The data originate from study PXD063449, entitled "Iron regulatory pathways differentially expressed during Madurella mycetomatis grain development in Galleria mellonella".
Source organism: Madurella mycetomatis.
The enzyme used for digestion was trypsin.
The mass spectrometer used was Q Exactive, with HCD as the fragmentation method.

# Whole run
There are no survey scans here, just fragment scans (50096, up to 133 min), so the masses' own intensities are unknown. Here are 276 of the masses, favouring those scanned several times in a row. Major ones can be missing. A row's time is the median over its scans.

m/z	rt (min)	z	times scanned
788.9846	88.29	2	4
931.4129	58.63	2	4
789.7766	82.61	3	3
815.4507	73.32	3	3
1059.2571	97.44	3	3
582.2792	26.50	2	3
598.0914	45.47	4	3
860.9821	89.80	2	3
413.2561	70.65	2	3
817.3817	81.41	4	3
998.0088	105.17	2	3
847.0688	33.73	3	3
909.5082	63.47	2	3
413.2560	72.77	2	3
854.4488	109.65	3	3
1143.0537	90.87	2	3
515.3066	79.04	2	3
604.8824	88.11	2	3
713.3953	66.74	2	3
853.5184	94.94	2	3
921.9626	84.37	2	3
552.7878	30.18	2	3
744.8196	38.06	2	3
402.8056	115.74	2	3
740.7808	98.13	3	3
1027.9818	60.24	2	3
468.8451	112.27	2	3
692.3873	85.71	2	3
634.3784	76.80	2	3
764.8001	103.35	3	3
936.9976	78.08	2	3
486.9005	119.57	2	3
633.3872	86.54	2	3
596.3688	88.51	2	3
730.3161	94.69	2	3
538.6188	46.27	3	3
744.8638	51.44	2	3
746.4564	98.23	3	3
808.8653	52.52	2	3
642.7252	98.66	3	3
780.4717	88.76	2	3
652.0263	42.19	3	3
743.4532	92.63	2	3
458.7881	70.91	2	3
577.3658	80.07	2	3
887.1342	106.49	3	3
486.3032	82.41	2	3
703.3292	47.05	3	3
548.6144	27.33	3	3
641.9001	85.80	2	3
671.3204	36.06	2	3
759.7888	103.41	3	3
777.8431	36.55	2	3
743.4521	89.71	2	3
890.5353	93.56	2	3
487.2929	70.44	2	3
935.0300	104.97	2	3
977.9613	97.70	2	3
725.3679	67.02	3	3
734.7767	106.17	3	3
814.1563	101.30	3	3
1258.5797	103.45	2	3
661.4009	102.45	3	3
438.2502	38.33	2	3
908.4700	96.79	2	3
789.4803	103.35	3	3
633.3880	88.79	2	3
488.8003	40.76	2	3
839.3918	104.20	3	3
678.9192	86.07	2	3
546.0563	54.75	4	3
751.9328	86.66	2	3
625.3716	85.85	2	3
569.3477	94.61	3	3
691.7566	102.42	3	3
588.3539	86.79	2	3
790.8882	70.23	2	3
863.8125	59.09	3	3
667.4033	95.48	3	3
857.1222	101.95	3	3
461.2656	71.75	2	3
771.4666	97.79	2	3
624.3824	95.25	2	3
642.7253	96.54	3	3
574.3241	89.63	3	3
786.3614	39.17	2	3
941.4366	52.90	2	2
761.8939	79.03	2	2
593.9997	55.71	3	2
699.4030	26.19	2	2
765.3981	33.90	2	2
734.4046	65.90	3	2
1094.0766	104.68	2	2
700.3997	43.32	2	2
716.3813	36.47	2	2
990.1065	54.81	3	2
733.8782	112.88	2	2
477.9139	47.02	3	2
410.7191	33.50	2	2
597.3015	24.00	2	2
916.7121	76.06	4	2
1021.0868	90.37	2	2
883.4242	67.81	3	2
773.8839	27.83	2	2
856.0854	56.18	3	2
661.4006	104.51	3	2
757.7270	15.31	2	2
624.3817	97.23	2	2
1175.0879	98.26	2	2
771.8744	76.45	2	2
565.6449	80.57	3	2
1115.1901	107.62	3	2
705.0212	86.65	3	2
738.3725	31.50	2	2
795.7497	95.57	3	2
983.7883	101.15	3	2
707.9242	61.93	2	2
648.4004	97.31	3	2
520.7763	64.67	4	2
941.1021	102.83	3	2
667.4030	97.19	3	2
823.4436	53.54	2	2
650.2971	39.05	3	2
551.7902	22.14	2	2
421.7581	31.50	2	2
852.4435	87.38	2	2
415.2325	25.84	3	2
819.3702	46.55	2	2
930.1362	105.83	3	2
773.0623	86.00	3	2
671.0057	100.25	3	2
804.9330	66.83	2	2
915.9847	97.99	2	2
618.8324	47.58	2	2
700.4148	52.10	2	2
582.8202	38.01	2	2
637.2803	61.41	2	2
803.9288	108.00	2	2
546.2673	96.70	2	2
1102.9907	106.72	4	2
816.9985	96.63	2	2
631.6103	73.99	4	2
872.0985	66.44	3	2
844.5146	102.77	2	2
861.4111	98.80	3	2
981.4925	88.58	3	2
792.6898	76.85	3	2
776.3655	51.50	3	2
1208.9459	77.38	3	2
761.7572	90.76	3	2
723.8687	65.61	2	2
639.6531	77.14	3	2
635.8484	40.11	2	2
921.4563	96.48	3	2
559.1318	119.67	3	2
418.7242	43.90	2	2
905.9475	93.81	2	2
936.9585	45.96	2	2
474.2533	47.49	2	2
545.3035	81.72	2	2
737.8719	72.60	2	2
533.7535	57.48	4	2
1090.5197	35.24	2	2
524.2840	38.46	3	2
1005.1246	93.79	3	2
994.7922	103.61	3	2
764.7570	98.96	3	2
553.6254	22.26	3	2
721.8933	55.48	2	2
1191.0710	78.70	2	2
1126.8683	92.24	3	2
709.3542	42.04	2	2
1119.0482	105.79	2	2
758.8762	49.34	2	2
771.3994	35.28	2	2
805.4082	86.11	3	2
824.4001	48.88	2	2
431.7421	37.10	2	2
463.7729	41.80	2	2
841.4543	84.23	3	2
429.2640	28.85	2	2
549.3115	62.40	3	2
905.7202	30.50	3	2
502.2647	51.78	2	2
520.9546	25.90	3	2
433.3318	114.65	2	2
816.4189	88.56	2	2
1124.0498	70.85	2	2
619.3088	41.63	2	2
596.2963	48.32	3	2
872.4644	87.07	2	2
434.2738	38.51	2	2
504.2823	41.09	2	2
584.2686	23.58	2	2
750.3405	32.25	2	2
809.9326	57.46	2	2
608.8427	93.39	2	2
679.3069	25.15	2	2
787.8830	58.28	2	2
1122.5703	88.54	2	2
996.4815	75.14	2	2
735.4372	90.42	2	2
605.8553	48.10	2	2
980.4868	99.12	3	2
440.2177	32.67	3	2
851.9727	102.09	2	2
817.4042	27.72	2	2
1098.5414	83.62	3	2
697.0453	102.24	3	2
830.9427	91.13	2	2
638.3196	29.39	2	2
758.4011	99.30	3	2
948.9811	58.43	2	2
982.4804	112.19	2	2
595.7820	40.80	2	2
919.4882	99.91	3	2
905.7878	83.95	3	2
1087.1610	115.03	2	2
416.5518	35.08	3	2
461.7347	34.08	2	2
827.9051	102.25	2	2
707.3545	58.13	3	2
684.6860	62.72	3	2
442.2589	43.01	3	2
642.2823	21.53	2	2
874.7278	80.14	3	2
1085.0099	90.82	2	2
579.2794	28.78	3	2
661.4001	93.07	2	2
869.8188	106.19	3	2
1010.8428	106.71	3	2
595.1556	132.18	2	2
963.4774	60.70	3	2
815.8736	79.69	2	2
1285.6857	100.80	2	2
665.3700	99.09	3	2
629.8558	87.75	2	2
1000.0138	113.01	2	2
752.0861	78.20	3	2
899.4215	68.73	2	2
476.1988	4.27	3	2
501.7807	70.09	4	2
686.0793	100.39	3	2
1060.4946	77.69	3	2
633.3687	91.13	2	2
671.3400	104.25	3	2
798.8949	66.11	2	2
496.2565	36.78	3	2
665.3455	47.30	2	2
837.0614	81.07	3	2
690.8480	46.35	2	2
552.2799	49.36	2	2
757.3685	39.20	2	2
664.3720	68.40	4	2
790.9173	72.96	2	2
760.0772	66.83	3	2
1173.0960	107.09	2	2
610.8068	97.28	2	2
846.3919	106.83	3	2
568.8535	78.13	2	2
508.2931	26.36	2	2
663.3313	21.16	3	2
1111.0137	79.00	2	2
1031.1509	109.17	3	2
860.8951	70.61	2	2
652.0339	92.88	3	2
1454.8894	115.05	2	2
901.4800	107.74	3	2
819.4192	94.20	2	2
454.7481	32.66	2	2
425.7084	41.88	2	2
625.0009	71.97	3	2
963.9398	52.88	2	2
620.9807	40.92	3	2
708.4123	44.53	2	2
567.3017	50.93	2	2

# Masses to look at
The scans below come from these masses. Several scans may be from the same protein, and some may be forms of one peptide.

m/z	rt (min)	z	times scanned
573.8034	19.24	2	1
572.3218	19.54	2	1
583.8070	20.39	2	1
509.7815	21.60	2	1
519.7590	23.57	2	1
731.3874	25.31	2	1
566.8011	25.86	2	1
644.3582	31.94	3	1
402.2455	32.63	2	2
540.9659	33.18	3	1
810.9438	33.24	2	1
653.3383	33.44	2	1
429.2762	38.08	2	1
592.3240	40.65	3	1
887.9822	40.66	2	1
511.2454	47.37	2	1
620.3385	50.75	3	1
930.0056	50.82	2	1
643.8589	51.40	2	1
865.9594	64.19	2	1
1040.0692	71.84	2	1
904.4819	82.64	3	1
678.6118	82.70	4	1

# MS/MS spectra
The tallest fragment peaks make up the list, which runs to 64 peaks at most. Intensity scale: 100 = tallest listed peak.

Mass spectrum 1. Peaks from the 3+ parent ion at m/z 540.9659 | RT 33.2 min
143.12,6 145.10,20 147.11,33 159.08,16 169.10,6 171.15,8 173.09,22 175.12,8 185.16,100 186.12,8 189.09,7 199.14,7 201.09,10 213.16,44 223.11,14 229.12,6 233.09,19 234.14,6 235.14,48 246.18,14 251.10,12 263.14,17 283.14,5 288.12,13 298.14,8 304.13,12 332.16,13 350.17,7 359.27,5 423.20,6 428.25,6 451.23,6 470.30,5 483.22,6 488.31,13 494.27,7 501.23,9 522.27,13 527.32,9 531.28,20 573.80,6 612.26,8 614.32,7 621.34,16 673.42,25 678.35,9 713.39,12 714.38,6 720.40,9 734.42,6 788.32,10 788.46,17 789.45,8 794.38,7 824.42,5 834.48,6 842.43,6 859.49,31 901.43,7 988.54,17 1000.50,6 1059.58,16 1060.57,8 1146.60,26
Peaks accounted for: 147.11 y1, 246.18 y2, 359.27 y3, 488.31 y4, 673.42 y6, 859.49 y8, 988.54 y9, 1059.58 y10, 1146.60 y11, 573.80 y11^2, 213.16 b2, 470.30 y4-H2O, 185.16 a2, 159.08 int. SA, 171.15 int. VV-CO, 173.09 int. AE-CO, 186.12 int. GK, 199.14 int. VV, 201.09 int. AE, 223.11 int. YS-CO, 233.09 int. YS-H2O, 235.14 int. VY-CO, 251.10 int. YS, 263.14 int. VY, 288.12 int. SAE, 332.16 int. VYS-H2O, 350.17 int. VYS, 428.25 int. GKEL
Assignment: LVVYSAEADGKELVK
Est. probability: 0.99
Source protein: Large ribosomal subunit protein uL4 C-terminal domain-containing protein (MMYC01_208991, A0A175VVY8)

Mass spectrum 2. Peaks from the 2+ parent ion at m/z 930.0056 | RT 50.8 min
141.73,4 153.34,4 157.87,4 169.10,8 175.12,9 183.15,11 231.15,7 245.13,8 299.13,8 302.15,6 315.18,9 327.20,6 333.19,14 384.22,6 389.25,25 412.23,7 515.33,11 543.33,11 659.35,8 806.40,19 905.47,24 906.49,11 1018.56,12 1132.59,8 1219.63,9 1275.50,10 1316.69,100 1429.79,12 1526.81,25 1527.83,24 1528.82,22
Peaks accounted for: 175.12 y1, 389.25 y3, 806.40 y7, 905.47 y8, 1018.56 y9, 1132.59 y10, 1219.63 y11, 1316.69 y12, 1429.79 y13, 1526.81 y14, 333.19 b3, 543.33 b5, 169.10 b2-NH3, 315.18 b3-H2O, 412.23 b4-H2O, 515.33 a5, 245.13 int. FP, 299.13 int. PSN, 302.15 int. GFP, 327.20 int. NIV
Assignment: KGFPLPSNIVSQSDLTR
Est. probability: 0.99
Source protein: Large ribosomal subunit protein uL4 C-terminal domain-containing protein (MMYC01_208991, A0A175VVY8)

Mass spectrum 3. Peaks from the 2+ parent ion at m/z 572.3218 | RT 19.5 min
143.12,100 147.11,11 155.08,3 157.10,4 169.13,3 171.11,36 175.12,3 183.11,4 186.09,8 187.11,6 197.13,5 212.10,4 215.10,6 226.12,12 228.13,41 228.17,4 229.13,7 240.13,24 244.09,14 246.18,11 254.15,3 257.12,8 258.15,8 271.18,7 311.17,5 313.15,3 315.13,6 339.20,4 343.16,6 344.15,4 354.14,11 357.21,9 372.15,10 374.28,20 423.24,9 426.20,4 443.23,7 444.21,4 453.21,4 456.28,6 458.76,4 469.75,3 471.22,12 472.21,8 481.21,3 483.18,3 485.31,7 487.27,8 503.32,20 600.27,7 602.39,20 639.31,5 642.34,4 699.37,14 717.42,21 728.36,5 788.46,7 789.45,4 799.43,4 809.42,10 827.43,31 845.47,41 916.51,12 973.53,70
Peaks accounted for: 147.11 y1, 246.18 y2, 374.28 y3, 503.32 y4, 602.39 y5, 717.42 y6, 788.46 y7, 845.47 y8, 423.24 y8^2, 916.51 y9, 458.76 y9^2, 973.53 y10, 487.27 y10^2, 171.11 b2, 228.13 b3, 228.17 y2-H2O, 485.31 y4-H2O, 143.12 a2, 157.10 int. VG, 186.09 int. GAG, 187.11 int. DV-CO, 215.10 int. DV, 240.13 int. EK-H2O, 244.09 int. GAD, 257.12 int. GAGA, 258.15 int. EK, 315.13 int. AGAD, 339.20 int. VEK-H2O, 343.16 int. GADV, 344.15 int. DVE, 357.21 int. VEK, 456.28 int. VEKV
Assignment: AVGAGADVEKVK
Est. probability: 0.99
Source protein: Large ribosomal subunit protein uL4 C-terminal domain-containing protein (MMYC01_208991, A0A175VVY8)

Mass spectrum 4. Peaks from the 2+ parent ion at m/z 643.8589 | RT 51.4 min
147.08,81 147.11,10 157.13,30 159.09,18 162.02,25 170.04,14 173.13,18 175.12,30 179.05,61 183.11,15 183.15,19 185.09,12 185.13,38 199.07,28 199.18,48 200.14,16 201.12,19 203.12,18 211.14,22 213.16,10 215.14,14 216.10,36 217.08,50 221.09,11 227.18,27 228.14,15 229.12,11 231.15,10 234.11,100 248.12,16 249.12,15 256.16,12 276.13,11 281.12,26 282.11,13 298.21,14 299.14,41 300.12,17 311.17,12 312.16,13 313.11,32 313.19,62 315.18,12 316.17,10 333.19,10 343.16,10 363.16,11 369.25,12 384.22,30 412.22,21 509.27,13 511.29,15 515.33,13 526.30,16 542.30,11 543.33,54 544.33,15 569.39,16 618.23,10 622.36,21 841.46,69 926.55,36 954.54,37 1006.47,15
Compared with scan 2, the neutral mass is about 572.29 Da lighter. Recurring here: scan 2's b3 and b5. Moved by the same mass: that scan's y7 to 234.11 (y2 here).
Peaks accounted for: 147.08 y1, 234.11 y2, 333.19 b3, 543.33 b5, 841.46 b8, 954.54 b9, 216.10 y2-H2O, 217.08 y2-NH3, 542.30 y5-H2O, 315.18 b3-H2O, 316.17 b3-NH3, 526.30 b5-NH3, 515.33 a5, 926.55 a9, 281.12 int. PSN-H2O, 299.14 int. PSN, 412.22 int. LPSN, 509.27 int. PLPSN, 622.36 int. PLPSNI
Assignment: KGFPLPSNIVSQ
Est. probability: 0.99
Source protein: Large ribosomal subunit protein uL4 C-terminal domain-containing protein (MMYC01_208991, A0A175VVY8)

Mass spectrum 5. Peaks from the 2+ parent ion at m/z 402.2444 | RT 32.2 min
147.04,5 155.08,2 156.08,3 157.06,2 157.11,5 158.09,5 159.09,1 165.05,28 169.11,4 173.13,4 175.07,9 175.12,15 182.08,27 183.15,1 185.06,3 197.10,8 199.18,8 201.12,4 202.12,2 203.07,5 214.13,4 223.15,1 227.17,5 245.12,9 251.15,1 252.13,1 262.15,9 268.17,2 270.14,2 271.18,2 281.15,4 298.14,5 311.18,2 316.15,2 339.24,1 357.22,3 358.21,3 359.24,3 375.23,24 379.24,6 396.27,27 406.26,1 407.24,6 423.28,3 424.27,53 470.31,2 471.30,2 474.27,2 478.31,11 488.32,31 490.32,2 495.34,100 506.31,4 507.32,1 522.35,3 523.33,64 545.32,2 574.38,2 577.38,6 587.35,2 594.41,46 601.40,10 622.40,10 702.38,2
Peaks accounted for: 182.08 y1, 281.15 y2, 214.13 b2, 311.18 b3, 424.27 b4, 523.33 b5, 622.40 b6, 197.10 b2-NH3, 406.26 b4-H2O, 407.24 b4-NH3, 506.31 b5-NH3, 396.27 a4, 495.34 a5, 594.41 a6, 268.17 int. GPL
Assignment: RGPLVVY
Est. probability: 0.90
Source protein: Large ribosomal subunit protein uL4 C-terminal domain-containing protein (MMYC01_208991, A0A175VVY8)

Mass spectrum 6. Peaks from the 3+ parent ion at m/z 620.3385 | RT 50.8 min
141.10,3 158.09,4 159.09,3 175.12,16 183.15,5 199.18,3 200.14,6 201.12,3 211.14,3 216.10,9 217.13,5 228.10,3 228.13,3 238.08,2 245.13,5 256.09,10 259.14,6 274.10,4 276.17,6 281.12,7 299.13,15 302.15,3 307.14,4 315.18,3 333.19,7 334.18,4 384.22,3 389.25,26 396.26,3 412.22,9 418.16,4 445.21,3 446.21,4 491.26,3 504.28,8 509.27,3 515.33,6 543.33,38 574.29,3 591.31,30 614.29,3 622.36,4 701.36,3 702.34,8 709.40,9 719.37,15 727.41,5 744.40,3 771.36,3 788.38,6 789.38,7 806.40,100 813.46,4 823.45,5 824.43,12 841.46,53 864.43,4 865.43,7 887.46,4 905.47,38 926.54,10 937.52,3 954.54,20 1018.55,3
The same neutral mass as scan 2, in a different charge state and at about the same time. Shared peaks include scan 2's b3, b5, y1, y3, y7, y8 and y9.
Peaks accounted for: 175.12 y1, 276.17 y2, 389.25 y3, 504.28 y4, 591.31 y5, 719.37 y6, 806.40 y7, 905.47 y8, 1018.55 y9, 333.19 b3, 543.33 b5, 727.41 b7, 841.46 b8, 954.54 b9, 158.09 y1-NH3, 259.14 y2-NH3, 574.29 y5-NH3, 701.36 y6-H2O, 702.34 y6-NH3, 788.38 y7-H2O, 789.38 y7-NH3, 887.46 y8-H2O, 315.18 b3-H2O, 709.40 b7-H2O, 823.45 b8-H2O, 824.43 b8-NH3, 937.52 b9-NH3, 515.33 a5, 813.46 a8, 926.54 a9, 183.15 int. PL-CO, 200.14 int. NI-CO, 211.14 int. PL, 216.10 int. SQ, 217.13 int. FP-CO, 228.13 int. NI, 245.13 int. FP, 281.12 int. PSN-H2O, 299.13 int. PSN, 302.15 int. GFP, 412.22 int. LPSN, 418.16 int. SQSD, 509.27 int. PLPSN
Assignment: KGFPLPSNIVSQSDLTR
Est. probability: 0.99
Source protein: Large ribosomal subunit protein uL4 C-terminal domain-containing protein (MMYC01_208991, A0A175VVY8)

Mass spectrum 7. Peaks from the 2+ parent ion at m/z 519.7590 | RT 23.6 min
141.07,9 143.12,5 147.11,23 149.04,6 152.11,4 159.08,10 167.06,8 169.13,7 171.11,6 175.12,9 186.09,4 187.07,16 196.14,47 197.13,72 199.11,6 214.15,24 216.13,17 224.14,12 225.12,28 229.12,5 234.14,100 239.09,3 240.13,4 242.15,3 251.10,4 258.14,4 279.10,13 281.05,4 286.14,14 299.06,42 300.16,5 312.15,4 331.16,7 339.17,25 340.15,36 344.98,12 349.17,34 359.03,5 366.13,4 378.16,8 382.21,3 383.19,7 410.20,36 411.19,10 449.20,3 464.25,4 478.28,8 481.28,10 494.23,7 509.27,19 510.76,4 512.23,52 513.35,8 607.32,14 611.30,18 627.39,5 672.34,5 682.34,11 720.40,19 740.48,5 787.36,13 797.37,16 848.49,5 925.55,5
Peaks accounted for: 147.11 y1, 234.14 y2, 349.17 y3, 512.23 y4, 611.30 y5, 682.34 y6, 797.37 y7, 242.15 b2, 216.13 y2-H2O, 331.16 y3-H2O, 494.23 y4-H2O, 224.14 b2-H2O, 225.12 b2-NH3, 339.17 b3-H2O, 340.15 b3-NH3, 410.20 b4-H2O, 509.27 b5-H2O, 672.34 b6-H2O, 787.36 b7-H2O, 214.15 a2, 510.76 parent-H2O^2, 143.12 int. AV-CO, 159.08 int. DA-CO, 171.11 int. AV, 187.07 int. DA, 229.12 int. LD, 251.10 int. YD-CO, 279.10 int. YD, 286.14 int. DAV, 300.16 int. LDA, 366.13 int. YDS, 378.16 int. VYD, 449.20 int. DAVY
Assignment: QLDAVYDSK
Est. probability: 0.99
Source protein: Large ribosomal subunit protein uL4 C-terminal domain-containing protein (MMYC01_208991, A0A175VVY8)

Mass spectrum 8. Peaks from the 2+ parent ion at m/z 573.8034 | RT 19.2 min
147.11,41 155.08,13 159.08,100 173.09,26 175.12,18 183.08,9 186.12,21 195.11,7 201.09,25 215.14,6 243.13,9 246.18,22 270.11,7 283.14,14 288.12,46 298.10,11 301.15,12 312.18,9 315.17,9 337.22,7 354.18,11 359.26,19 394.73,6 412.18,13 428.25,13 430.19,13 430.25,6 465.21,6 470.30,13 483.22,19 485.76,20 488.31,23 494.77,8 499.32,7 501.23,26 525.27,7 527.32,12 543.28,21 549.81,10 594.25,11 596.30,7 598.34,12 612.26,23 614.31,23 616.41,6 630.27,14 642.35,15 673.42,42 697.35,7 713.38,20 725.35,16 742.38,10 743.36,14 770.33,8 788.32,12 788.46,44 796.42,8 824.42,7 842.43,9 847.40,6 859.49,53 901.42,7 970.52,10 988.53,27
Compared with scan 1, this peptide measures about 474.28 Da lighter. The peaks in common include scan 1's y1, y2, y3, y4, y6, y8 and y9.
Peaks accounted for: 147.11 y1, 246.18 y2, 359.26 y3, 488.31 y4, 616.41 y5, 673.42 y6, 337.22 y6^2, 788.46 y7, 394.73 y7^2, 859.49 y8, 430.25 y8^2, 988.53 y9, 494.77 y9^2, 159.08 b2, 288.12 b3, 901.42 b9, 470.30 y4-H2O, 970.52 y9-H2O, 485.76 y9-H2O^2, 270.11 b3-H2O, 770.33 b8-H2O, 173.09 int. AE-CO, 183.08 int. AE-H2O, 186.12 int. GK, 201.09 int. AE, 215.14 int. EL-CO, 243.13 int. EL, 301.15 int. DGK, 315.17 int. GKE, 428.25 int. GKEL, 430.19 int. DGKE
Assignment: SAEADGKELVK
Est. probability: 0.99
Source protein: Large ribosomal subunit protein uL4 C-terminal domain-containing protein (MMYC01_208991, A0A175VVY8)

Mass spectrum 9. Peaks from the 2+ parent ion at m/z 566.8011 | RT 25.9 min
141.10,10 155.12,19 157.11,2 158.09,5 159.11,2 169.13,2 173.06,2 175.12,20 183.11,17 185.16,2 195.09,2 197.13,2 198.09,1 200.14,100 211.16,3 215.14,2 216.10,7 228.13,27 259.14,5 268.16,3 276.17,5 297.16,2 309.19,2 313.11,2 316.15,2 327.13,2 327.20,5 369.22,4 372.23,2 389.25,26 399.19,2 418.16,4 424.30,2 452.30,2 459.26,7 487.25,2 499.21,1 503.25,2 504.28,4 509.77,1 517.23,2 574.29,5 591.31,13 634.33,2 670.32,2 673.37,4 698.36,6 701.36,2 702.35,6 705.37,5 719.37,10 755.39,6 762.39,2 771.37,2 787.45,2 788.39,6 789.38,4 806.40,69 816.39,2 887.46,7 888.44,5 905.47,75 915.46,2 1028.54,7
Relative to scan 6, the neutral mass is about 726.41 Da lighter. Shared peaks include scan 6's y1, y2, y3, y4, y5, y6, y7 and y8. Moved by the same mass: that scan's b9 to 228.13 (b2 here).
Peaks accounted for: 175.12 y1, 276.17 y2, 389.25 y3, 504.28 y4, 591.31 y5, 719.37 y6, 806.40 y7, 905.47 y8, 228.13 b2, 327.20 b3, 157.11 y1-H2O, 158.09 y1-NH3, 259.14 y2-NH3, 372.23 y3-NH3, 487.25 y4-NH3, 701.36 y6-H2O, 702.35 y6-NH3, 788.39 y7-H2O, 887.46 y8-H2O, 888.44 y8-NH3, 309.19 b3-H2O, 200.14 a2, 197.13 int. LT-H2O, 198.09 int. SQ-H2O, 215.14 int. LT, 216.10 int. SQ, 316.15 int. SDL, 418.16 int. SQSD
Assignment: NIVSQSDLTR
Est. probability: 0.99
Source protein: Large ribosomal subunit protein uL4 C-terminal domain-containing protein (MMYC01_208991, A0A175VVY8)

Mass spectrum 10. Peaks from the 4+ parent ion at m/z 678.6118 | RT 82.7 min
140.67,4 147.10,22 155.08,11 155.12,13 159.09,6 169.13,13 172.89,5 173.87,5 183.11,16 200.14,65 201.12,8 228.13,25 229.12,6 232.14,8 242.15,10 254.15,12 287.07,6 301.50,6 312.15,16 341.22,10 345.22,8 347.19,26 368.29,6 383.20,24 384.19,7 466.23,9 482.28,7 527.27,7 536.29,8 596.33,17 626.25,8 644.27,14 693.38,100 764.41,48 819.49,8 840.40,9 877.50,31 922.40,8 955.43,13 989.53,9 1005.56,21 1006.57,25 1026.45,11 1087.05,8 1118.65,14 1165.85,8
Peaks accounted for: 232.14 y2, 345.22 y3, 482.28 y4, 596.33 y6, 693.38 y7, 347.19 y7^2, 764.41 y8, 877.50 y9, 1005.56 y10, 1118.65 y11, 228.13 b2, 200.14 a2, 155.08 int. PG, 201.12 int. VE-CO, 229.12 int. VE, 242.15 int. LQ, 254.15 int. PGV, 312.15 int. PVD, 341.22 int. LNL, 383.20 int. PGVE, 644.27 int. PGVETC[Carbamidomethyl], 1006.57 y10 iso1
Assignment: NIPGVETC[Carbamidomethyl]PVDALNLLQLAPGGHLGR
Est. probability: 0.90
Source protein: Large ribosomal subunit protein uL4 C-terminal domain-containing protein (MMYC01_208991, A0A175VVY8)

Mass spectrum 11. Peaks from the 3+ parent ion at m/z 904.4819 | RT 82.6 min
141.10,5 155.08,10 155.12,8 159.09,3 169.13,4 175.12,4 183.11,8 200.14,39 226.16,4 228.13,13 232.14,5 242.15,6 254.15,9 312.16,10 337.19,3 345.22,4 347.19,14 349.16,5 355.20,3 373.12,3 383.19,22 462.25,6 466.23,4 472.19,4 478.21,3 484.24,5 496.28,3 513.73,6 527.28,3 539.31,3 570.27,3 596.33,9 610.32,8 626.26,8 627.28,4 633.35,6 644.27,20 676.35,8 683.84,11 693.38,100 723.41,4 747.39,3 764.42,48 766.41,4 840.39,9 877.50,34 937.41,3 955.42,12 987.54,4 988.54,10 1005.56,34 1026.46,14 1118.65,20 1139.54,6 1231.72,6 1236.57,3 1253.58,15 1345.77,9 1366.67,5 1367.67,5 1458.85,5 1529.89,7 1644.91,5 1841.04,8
Same neutral mass as scan 10, in a different charge state and at about the same time. Recurring here: scan 10's y3, y6, y7, y7^2, y8, y9, y10 and y11.
Peaks accounted for: 175.12 y1, 232.14 y2, 345.22 y3, 539.31 y5, 596.33 y6, 693.38 y7, 347.19 y7^2, 764.42 y8, 877.50 y9, 1005.56 y10, 1118.65 y11, 1231.72 y12, 1345.77 y13, 1458.85 y14, 1529.89 y15, 1644.91 y16, 1841.04 y18, 228.13 b2, 610.32 b6, 1253.58 b12, 1366.67 b13, 676.35 y7-NH3, 747.39 y8-NH3, 988.54 y10-NH3, 200.14 a2, 155.08 int. PG, 242.15 int. LQ, 254.15 int. PGV, 312.16 int. PVD, 349.16 int. PGGH, 383.19 int. PGVE, 462.25 int. PGGHL, 472.19 int. C[Carbamidomethyl]PVD, 484.24 int. PGVET, 496.28 int. PVDAL, 644.27 int. PGVETC[Carbamidomethyl], 1367.67 b13 iso1
Assignment: NIPGVETC[Carbamidomethyl]PVDALNLLQLAPGGHLGR
Est. probability: 0.99
Source protein: Large ribosomal subunit protein uL4 C-terminal domain-containing protein (MMYC01_208991, A0A175VVY8)

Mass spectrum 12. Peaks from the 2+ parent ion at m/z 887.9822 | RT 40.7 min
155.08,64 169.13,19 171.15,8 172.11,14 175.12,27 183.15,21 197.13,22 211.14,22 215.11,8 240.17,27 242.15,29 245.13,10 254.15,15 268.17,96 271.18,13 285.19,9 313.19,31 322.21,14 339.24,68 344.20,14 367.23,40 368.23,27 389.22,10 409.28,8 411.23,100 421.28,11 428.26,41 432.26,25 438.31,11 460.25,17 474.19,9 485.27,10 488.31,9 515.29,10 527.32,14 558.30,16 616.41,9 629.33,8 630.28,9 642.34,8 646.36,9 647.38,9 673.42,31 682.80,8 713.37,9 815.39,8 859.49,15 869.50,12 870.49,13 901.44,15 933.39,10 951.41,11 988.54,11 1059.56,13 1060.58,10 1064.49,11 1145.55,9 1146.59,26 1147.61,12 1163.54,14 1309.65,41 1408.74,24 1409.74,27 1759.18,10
Against scan 1, this peptide measures about 154.07 Da heavier. The peaks in common include that scan's y4, y6, y8, y9, y10 and y11. Shifted by that mass: that scan's b2 to 367.23 (b4 here).
Peaks accounted for: 488.31 y4, 616.41 y5, 673.42 y6, 859.49 y8, 988.54 y9, 1059.56 y10, 1146.59 y11, 1309.65 y12, 1408.74 y13, 155.08 b2, 268.17 b3, 367.23 b4, 240.17 a3, 339.24 a4, 409.28 int. PLVV, 1409.74 y13 iso1
Assignment: GPLVVYSAEADGKELVK
Est. probability: 0.99
Source protein: Large ribosomal subunit protein uL4 C-terminal domain-containing protein (MMYC01_208991, A0A175VVY8)

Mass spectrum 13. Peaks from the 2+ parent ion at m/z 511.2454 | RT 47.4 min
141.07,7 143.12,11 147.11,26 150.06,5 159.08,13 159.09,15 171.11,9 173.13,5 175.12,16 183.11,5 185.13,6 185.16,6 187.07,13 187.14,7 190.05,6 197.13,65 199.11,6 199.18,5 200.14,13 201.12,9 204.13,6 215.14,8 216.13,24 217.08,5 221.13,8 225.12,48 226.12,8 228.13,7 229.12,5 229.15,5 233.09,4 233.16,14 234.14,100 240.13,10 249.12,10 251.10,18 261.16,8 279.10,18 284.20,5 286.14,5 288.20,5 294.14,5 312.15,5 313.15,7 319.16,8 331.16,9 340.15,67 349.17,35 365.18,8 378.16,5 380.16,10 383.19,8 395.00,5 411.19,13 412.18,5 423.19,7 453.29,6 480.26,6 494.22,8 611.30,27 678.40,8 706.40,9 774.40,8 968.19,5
Against scan 7, this peptide measures about 17.03 Da lighter. Shared peaks include that scan's y1, y2, y3 and y5. Shifted by that mass: that scan's b2 to 225.12.
Peaks accounted for: 147.11 y1, 234.14 y2, 349.17 y3, 611.30 y5, 225.12 b2, 340.15 b3, 411.19 b4, 216.13 y2-H2O, 331.16 y3-H2O, 494.22 y4-H2O, 197.13 a2, 312.15 a3, 383.19 a4, 143.12 int. AV-CO, 159.08 int. DA-CO, 171.11 int. AV, 187.07 int. DA, 201.12 int. LD-CO, 229.12 int. LD, 251.10 int. YD-CO, 279.10 int. YD, 378.16 int. VYD
Assignment: [Gln->pyro-Glu]-QLDAVYDSK
Est. probability: 0.99
Source protein: Large ribosomal subunit protein uL4 C-terminal domain-containing protein (MMYC01_208991, A0A175VVY8)

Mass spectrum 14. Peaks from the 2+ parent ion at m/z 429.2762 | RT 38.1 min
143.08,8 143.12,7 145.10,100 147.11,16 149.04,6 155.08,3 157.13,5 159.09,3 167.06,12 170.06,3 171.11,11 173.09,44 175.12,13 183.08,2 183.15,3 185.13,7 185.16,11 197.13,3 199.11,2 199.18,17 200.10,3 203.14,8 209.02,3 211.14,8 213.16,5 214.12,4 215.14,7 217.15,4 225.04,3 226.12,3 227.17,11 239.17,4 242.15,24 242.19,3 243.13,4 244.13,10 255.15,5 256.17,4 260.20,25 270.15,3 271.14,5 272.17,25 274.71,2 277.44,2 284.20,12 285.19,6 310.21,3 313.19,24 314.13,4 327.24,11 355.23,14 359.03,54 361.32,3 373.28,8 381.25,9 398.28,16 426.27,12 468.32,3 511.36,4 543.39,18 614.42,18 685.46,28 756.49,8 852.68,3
Peaks accounted for: 147.11 y1, 260.20 y2, 373.28 y3, 543.39 y5, 614.42 y6, 685.46 y7, 756.49 y8, 173.09 b2, 244.13 b3, 242.19 y2-H2O, 155.08 b2-H2O, 226.12 b3-H2O, 145.10 a2, 214.12 int. AAA, 242.15 int. ALG, 256.17 int. AAL, 284.20 int. LGL, 313.19 int. AALG, 355.23 int. ALGL
Assignment: TAAALGLLK
Est. probability: 0.99
Source protein: Large ribosomal subunit protein uL4 C-terminal domain-containing protein (MMYC01_208991, A0A175VVY8)

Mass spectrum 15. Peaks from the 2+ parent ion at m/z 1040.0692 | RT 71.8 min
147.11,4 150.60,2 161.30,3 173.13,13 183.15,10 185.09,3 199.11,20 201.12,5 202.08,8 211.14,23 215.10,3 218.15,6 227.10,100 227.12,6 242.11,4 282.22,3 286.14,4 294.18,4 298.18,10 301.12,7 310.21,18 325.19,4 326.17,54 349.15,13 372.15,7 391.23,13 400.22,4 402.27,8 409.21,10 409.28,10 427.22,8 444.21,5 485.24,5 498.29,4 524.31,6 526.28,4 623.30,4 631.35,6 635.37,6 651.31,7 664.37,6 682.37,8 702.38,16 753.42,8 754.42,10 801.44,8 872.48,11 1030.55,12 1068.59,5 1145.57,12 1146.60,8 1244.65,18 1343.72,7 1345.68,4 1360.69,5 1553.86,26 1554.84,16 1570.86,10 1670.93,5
Peaks accounted for: 147.11 y1, 218.15 y2, 402.27 y4, 631.35 y6, 702.38 y7, 801.44 y8, 872.48 y9, 1030.55 y11, 1145.57 y12, 1244.65 y13, 1343.72 y14, 1553.86 y16, 201.12 b2, 298.18 b3, 427.22 b4, 526.28 b5, 409.21 b4-H2O, 173.13 a2, 498.29 a5, 301.12 int. AND, 310.21 int. VPL, 326.17 int. VPE, 372.15 int. ANDA, 409.28 int. VPLV, 524.31 int. PLVVD, 635.37 int. PEVPLV
Assignment: TVPEVPLVVDSAAVANDAIAK
Est. probability: 0.99
Source protein: Large ribosomal subunit protein uL4 C-terminal domain-containing protein (MMYC01_208991, A0A175VVY8)

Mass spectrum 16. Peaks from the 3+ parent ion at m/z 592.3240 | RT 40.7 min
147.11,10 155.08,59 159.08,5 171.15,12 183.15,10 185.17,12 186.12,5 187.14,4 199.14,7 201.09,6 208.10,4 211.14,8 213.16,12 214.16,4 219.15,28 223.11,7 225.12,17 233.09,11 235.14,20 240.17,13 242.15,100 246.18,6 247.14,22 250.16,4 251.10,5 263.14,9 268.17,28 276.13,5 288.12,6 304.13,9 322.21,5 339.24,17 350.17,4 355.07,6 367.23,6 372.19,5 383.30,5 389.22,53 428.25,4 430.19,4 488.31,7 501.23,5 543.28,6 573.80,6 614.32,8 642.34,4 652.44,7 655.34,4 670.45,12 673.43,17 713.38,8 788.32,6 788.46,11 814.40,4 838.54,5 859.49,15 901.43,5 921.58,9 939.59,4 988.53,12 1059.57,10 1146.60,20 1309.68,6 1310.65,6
The same neutral mass as scan 12, in a different charge state and at about the same time. Recurring here: scan 12's b4, y4, y6, y8, y9, y10, y11 and y12.
Peaks accounted for: 147.11 y1, 246.18 y2, 488.31 y4, 673.43 y6, 859.49 y8, 988.53 y9, 1059.57 y10, 1146.60 y11, 573.80 y11^2, 1309.68 y12, 655.34 y12^2, 155.08 b2, 268.17 b3, 367.23 b4, 250.16 b3-H2O, 240.17 a3, 339.24 a4, 288.12 int. SAE, 350.17 int. VYS, 428.25 int. GKEL, 430.19 int. DGKE
Assignment: GPLVVYSAEADGKELVK
Est. probability: 0.99
Source protein: Large ribosomal subunit protein uL4 C-terminal domain-containing protein (MMYC01_208991, A0A175VVY8)

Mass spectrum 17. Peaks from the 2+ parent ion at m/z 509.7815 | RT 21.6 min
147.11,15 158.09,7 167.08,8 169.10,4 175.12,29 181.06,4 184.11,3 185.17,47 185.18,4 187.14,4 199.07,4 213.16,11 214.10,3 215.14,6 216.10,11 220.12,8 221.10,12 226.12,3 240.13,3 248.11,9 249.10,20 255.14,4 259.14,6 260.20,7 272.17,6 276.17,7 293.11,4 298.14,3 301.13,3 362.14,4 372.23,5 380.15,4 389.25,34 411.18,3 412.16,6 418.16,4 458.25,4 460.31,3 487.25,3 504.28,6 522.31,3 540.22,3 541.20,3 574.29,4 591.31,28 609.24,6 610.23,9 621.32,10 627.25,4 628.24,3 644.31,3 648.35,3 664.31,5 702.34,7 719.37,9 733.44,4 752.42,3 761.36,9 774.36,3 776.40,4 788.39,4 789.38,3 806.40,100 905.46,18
Against scan 9, this peptide measures about 114.04 Da lighter. Recurring here: scan 9's y1, y2, y3, y4, y5, y6, y7 and y8. Moved by the same mass: scan 9's b3 to 213.16 (b2 here).
Peaks accounted for: 175.12 y1, 276.17 y2, 389.25 y3, 504.28 y4, 591.31 y5, 719.37 y6, 806.40 y7, 905.46 y8, 213.16 b2, 158.09 y1-NH3, 259.14 y2-NH3, 372.23 y3-NH3, 487.25 y4-NH3, 574.29 y5-NH3, 702.34 y6-NH3, 788.39 y7-H2O, 185.17 a2, 187.14 int. LT-CO, 215.14 int. LT, 216.10 int. SQ, 418.16 int. SQSD
Assignment: IVSQSDLTR
Est. probability: 0.99
Source protein: Large ribosomal subunit protein uL4 C-terminal domain-containing protein (MMYC01_208991, A0A175VVY8)

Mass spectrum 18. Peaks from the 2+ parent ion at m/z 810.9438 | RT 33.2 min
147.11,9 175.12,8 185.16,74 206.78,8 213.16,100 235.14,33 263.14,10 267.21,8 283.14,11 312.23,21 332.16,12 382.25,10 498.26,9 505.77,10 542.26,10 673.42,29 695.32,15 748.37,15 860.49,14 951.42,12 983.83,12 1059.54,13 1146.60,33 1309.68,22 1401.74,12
Same neutral mass as scan 1, in a different charge state and at about the same time. Recurring here: scan 1's b2, y1, y6 and y11.
Peaks accounted for: 147.11 y1, 673.42 y6, 1146.60 y11, 213.16 b2, 312.23 b3, 185.16 a2, 235.14 int. VY-CO, 263.14 int. VY
Assignment: LVVYSAEADGKELVK
Est. probability: 0.90
Source protein: Large ribosomal subunit protein uL4 C-terminal domain-containing protein (MMYC01_208991, A0A175VVY8)

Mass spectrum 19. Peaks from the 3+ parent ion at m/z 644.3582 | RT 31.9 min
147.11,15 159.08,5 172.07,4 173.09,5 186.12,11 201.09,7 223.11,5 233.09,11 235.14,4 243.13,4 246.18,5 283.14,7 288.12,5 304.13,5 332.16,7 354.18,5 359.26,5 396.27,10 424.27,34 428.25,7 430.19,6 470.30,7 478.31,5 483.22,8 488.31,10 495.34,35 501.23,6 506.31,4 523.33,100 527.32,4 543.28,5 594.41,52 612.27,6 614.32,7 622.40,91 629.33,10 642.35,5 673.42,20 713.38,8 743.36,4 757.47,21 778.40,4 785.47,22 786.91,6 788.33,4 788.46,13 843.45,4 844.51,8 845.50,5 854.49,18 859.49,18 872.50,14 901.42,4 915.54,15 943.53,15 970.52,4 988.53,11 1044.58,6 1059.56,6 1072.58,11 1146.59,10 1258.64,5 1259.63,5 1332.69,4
Against scan 16, this peptide measures about 156.10 Da heavier. Recurring here: that scan's y1, y2, y4, y6, y8, y9, y10 and y11. Moved by the same mass: that scan's b3 to 424.27 (b4 here), b4 to 523.33 (b5 here).
Peaks accounted for: 147.11 y1, 246.18 y2, 359.26 y3, 488.31 y4, 673.42 y6, 859.49 y8, 988.53 y9, 1059.56 y10, 1146.59 y11, 424.27 b4, 523.33 b5, 622.40 b6, 785.47 b7, 872.50 b8, 943.53 b9, 1072.58 b10, 1258.64 b12, 786.91 b15^2, 843.45 b16^2, 470.30 y4-H2O, 970.52 y9-H2O, 506.31 b5-NH3, 854.49 b8-H2O, 713.38 b14-H2O^2, 778.40 b15-NH3^2, 396.27 a4, 495.34 a5, 594.41 a6, 757.47 a7, 844.51 a8, 915.54 a9, 1044.58 a10, 159.08 int. SA, 173.09 int. AE-CO, 186.12 int. GK, 201.09 int. AE, 243.13 int. EL, 288.12 int. SAE, 428.25 int. GKEL, 430.19 int. DGKE, 1259.63 b12 iso1
Assignment: RGPLVVYSAEADGKELVK
Est. probability: 0.99
Source protein: Large ribosomal subunit protein uL4 C-terminal domain-containing protein (MMYC01_208991, A0A175VVY8)

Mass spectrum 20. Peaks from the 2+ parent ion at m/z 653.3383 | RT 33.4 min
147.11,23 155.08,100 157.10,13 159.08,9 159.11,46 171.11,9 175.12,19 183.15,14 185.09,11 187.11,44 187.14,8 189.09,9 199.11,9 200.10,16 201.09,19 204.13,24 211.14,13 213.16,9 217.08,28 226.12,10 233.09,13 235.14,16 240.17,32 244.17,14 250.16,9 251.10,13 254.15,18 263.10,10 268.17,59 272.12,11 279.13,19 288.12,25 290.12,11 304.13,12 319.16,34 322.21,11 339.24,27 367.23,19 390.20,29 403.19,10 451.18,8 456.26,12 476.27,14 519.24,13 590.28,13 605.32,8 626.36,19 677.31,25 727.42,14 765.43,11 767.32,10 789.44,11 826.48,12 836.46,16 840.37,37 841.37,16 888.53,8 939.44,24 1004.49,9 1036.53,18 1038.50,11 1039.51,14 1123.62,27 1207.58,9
Relative to scan 12, this peptide measures about 469.29 Da lighter. Recurring here: that scan's b2, b3 and b4. Shifted by that mass: that scan's y5 to 147.11 (y1 here), y6 to 204.13 (y2 here), y8 to 390.20 (y4 here), y9 to 519.24 (y5 here), y10 to 590.28 (y6 here).
Peaks accounted for: 147.11 y1, 204.13 y2, 319.16 y3, 390.20 y4, 519.24 y5, 590.28 y6, 677.31 y7, 840.37 y8, 939.44 y9, 155.08 b2, 268.17 b3, 367.23 b4, 187.11 y2-NH3, 250.16 b3-H2O, 240.17 a3, 339.24 a4, 159.08 int. SA, 183.15 int. PL-CO, 201.09 int. AE, 211.14 int. PL, 213.16 int. LV, 233.09 int. YS-H2O, 251.10 int. YS, 272.12 int. AEA, 288.12 int. SAE, 451.18 int. YSAE
Assignment: GPLVVYSAEADGK
Est. probability: 0.99
Source protein: Large ribosomal subunit protein uL4 C-terminal domain-containing protein (MMYC01_208991, A0A175VVY8)

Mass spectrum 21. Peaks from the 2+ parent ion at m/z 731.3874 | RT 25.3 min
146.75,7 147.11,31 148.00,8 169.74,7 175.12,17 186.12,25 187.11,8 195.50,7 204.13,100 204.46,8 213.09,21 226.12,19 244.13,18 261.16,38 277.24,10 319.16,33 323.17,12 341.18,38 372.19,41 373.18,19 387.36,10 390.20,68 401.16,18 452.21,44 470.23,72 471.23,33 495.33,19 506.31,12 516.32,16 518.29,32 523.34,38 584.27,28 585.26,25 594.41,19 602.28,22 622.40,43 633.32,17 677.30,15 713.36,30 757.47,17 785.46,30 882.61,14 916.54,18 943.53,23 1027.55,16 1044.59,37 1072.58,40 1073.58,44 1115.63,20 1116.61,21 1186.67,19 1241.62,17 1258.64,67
Compared with scan 20, the neutral mass is about 156.10 Da heavier. Recurring here: that scan's y1, y2, y3, y4 and y7. Shifted by that mass: scan 20's b4 to 523.34 (b5 here).
Peaks accounted for: 147.11 y1, 204.13 y2, 319.16 y3, 390.20 y4, 677.30 y7, 470.23 y9^2, 523.34 b5, 622.40 b6, 785.46 b7, 943.53 b9, 1072.58 b10, 1258.64 b12, 186.12 y2-H2O, 187.11 y2-NH3, 372.19 y4-H2O, 373.18 y4-NH3, 506.31 b5-NH3, 1241.62 b12-NH3, 594.41 a6, 757.47 a7, 1044.59 a10, 1073.58 b10 iso1
Assignment: RGPLVVYSAEADGK
Est. probability: 0.99
Source protein: Large ribosomal subunit protein uL4 C-terminal domain-containing protein (MMYC01_208991, A0A175VVY8)

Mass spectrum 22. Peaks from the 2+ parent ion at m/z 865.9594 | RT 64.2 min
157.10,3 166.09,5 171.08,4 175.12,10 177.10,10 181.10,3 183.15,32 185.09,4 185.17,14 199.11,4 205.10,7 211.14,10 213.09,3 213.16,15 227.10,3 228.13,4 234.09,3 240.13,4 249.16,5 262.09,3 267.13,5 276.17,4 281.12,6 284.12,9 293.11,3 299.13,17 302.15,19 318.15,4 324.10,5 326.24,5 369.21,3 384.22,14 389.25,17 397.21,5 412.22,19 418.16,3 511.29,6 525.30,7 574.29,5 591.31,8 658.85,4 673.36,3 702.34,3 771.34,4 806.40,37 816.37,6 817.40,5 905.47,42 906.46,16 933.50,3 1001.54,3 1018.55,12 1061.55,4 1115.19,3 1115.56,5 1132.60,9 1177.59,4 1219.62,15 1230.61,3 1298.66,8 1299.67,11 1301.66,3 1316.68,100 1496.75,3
Against scan 6, the neutral mass is about 128.09 Da lighter. The peaks in common include scan 6's y1, y2, y3, y5, y7, y8 and y9. Moved by the same mass: scan 6's b3 to 205.10 (b2 here).
Peaks accounted for: 175.12 y1, 276.17 y2, 389.25 y3, 591.31 y5, 806.40 y7, 905.47 y8, 1018.55 y9, 1132.60 y10, 1219.62 y11, 1316.68 y12, 658.85 y12^2, 205.10 b2, 302.15 b3, 574.29 y5-NH3, 702.34 y6-NH3, 1298.66 y12-H2O, 177.10 a2, 157.10 int. PS-CO, 183.15 int. PL-CO, 185.09 int. PS, 185.17 int. IV-CO, 211.14 int. PL, 213.16 int. IV, 228.13 int. NI, 281.12 int. PSN-H2O, 299.13 int. PSN, 412.22 int. LPSN, 418.16 int. SQSD, 511.29 int. PSNIV, 1299.67 y12-H2O iso1
Assignment: GFPLPSNIVSQSDLTR
Est. probability: 0.99
Source protein: Large ribosomal subunit protein uL4 C-terminal domain-containing protein (MMYC01_208991, A0A175VVY8)

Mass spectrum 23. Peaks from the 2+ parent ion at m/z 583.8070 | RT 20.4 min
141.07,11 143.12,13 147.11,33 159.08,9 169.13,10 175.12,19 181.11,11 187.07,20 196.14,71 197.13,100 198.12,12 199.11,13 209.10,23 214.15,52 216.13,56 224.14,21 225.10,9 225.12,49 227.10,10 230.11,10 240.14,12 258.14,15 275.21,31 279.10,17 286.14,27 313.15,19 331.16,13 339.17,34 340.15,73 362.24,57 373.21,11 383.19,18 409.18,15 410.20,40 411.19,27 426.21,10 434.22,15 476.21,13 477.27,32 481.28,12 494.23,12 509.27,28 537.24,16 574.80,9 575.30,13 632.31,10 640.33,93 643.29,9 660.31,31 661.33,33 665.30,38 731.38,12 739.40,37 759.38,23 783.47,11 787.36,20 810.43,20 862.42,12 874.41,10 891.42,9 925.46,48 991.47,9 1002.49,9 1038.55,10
Compared with scan 7, the neutral mass is about 128.10 Da heavier. Shared peaks include that scan's y1. Moved by the same mass: scan 7's y2 to 362.24 (y3 here), y3 to 477.27 (y4 here), y4 to 640.33 (y5 here), y5 to 739.40 (y6 here), y6 to 810.43 (y7 here).
Peaks accounted for: 147.11 y1, 275.21 y2, 362.24 y3, 477.27 y4, 640.33 y5, 739.40 y6, 810.43 y7, 925.46 y8, 1038.55 y9, 224.14 b2-H2O, 225.12 b2-NH3, 339.17 b3-H2O, 340.15 b3-NH3, 410.20 b4-H2O, 411.19 b4-NH3, 509.27 b5-H2O, 787.36 b7-H2O, 1002.49 b9-H2O, 214.15 a2, 574.80 parent-H2O^2, 575.30 parent-NH3^2, 159.08 int. DA-CO, 187.07 int. DA, 198.12 int. SK-H2O, 216.13 int. SK, 279.10 int. YD, 286.14 int. DAV, 313.15 int. DSK-H2O, 331.16 int. DSK
Assignment: QLDAVYDSKK
Est. probability: 0.99
Source protein: Large ribosomal subunit protein uL4 C-terminal domain-containing protein (MMYC01_208991, A0A175VVY8)

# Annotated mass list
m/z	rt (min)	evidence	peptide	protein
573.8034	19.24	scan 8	SAEADGKELVK	Large ribosomal subunit protein uL4 C-terminal domain-containing protein (A0A175VVY8)
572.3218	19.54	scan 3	AVGAGADVEKVK	Large ribosomal subunit protein uL4 C-terminal domain-containing protein (A0A175VVY8)
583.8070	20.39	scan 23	QLDAVYDSKK	Large ribosomal subunit protein uL4 C-terminal domain-containing protein (A0A175VVY8)
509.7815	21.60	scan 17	IVSQSDLTR	Large ribosomal subunit protein uL4 C-terminal domain-containing protein (A0A175VVY8)
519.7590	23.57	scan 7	QLDAVYDSK	Large ribosomal subunit protein uL4 C-terminal domain-containing protein (A0A175VVY8)
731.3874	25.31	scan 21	RGPLVVYSAEADGK	Large ribosomal subunit protein uL4 C-terminal domain-containing protein (A0A175VVY8)
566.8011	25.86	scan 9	NIVSQSDLTR	Large ribosomal subunit protein uL4 C-terminal domain-containing protein (A0A175VVY8)
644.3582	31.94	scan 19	RGPLVVYSAEADGKELVK	Large ribosomal subunit protein uL4 C-terminal domain-containing protein (A0A175VVY8)
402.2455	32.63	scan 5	RGPLVVY	Large ribosomal subunit protein uL4 C-terminal domain-containing protein (A0A175VVY8)
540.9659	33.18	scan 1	LVVYSAEADGKELVK	Large ribosomal subunit protein uL4 C-terminal domain-containing protein (A0A175VVY8)
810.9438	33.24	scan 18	LVVYSAEADGKELVK	Large ribosomal subunit protein uL4 C-terminal domain-containing protein (A0A175VVY8)
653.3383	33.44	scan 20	GPLVVYSAEADGK	Large ribosomal subunit protein uL4 C-terminal domain-containing protein (A0A175VVY8)
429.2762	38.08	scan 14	TAAALGLLK	Large ribosomal subunit protein uL4 C-terminal domain-containing protein (A0A175VVY8)
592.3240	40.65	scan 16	GPLVVYSAEADGKELVK	Large ribosomal subunit protein uL4 C-terminal domain-containing protein (A0A175VVY8)
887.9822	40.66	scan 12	GPLVVYSAEADGKELVK	Large ribosomal subunit protein uL4 C-terminal domain-containing protein (A0A175VVY8)
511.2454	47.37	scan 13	[Gln->pyro-Glu]-QLDAVYDSK	Large ribosomal subunit protein uL4 C-terminal domain-containing protein (A0A175VVY8)
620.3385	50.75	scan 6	KGFPLPSNIVSQSDLTR	Large ribosomal subunit protein uL4 C-terminal domain-containing protein (A0A175VVY8)
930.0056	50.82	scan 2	KGFPLPSNIVSQSDLTR	Large ribosomal subunit protein uL4 C-terminal domain-containing protein (A0A175VVY8)
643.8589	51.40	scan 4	KGFPLPSNIVSQ	Large ribosomal subunit protein uL4 C-terminal domain-containing protein (A0A175VVY8)
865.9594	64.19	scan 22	GFPLPSNIVSQSDLTR	Large ribosomal subunit protein uL4 C-terminal domain-containing protein (A0A175VVY8)
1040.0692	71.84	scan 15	TVPEVPLVVDSAAVANDAIAK	Large ribosomal subunit protein uL4 C-terminal domain-containing protein (A0A175VVY8)
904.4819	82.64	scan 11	NIPGVETC[Carbamidomethyl]PVDALNLLQLAPGGHLGR	Large ribosomal subunit protein uL4 C-terminal domain-containing protein (A0A175VVY8)
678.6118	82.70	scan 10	NIPGVETC[Carbamidomethyl]PVDALNLLQLAPGGHLGR	Large ribosomal subunit protein uL4 C-terminal domain-containing protein (A0A175VVY8)

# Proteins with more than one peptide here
- Scans 1, 2, 3, 4, 5, 6, 7, 8, 9, 10, 11, 12, 13, 14, 15, 16, 17, 18, 19, 20, 21, 22 and 23: 18 peptides of Large ribosomal subunit protein uL4 C-terminal domain-containing protein (MMYC01_208991, A0A175VVY8). These scans cover residues 145-186, 207-224, 228-253 and 264-289 of its 364 residues.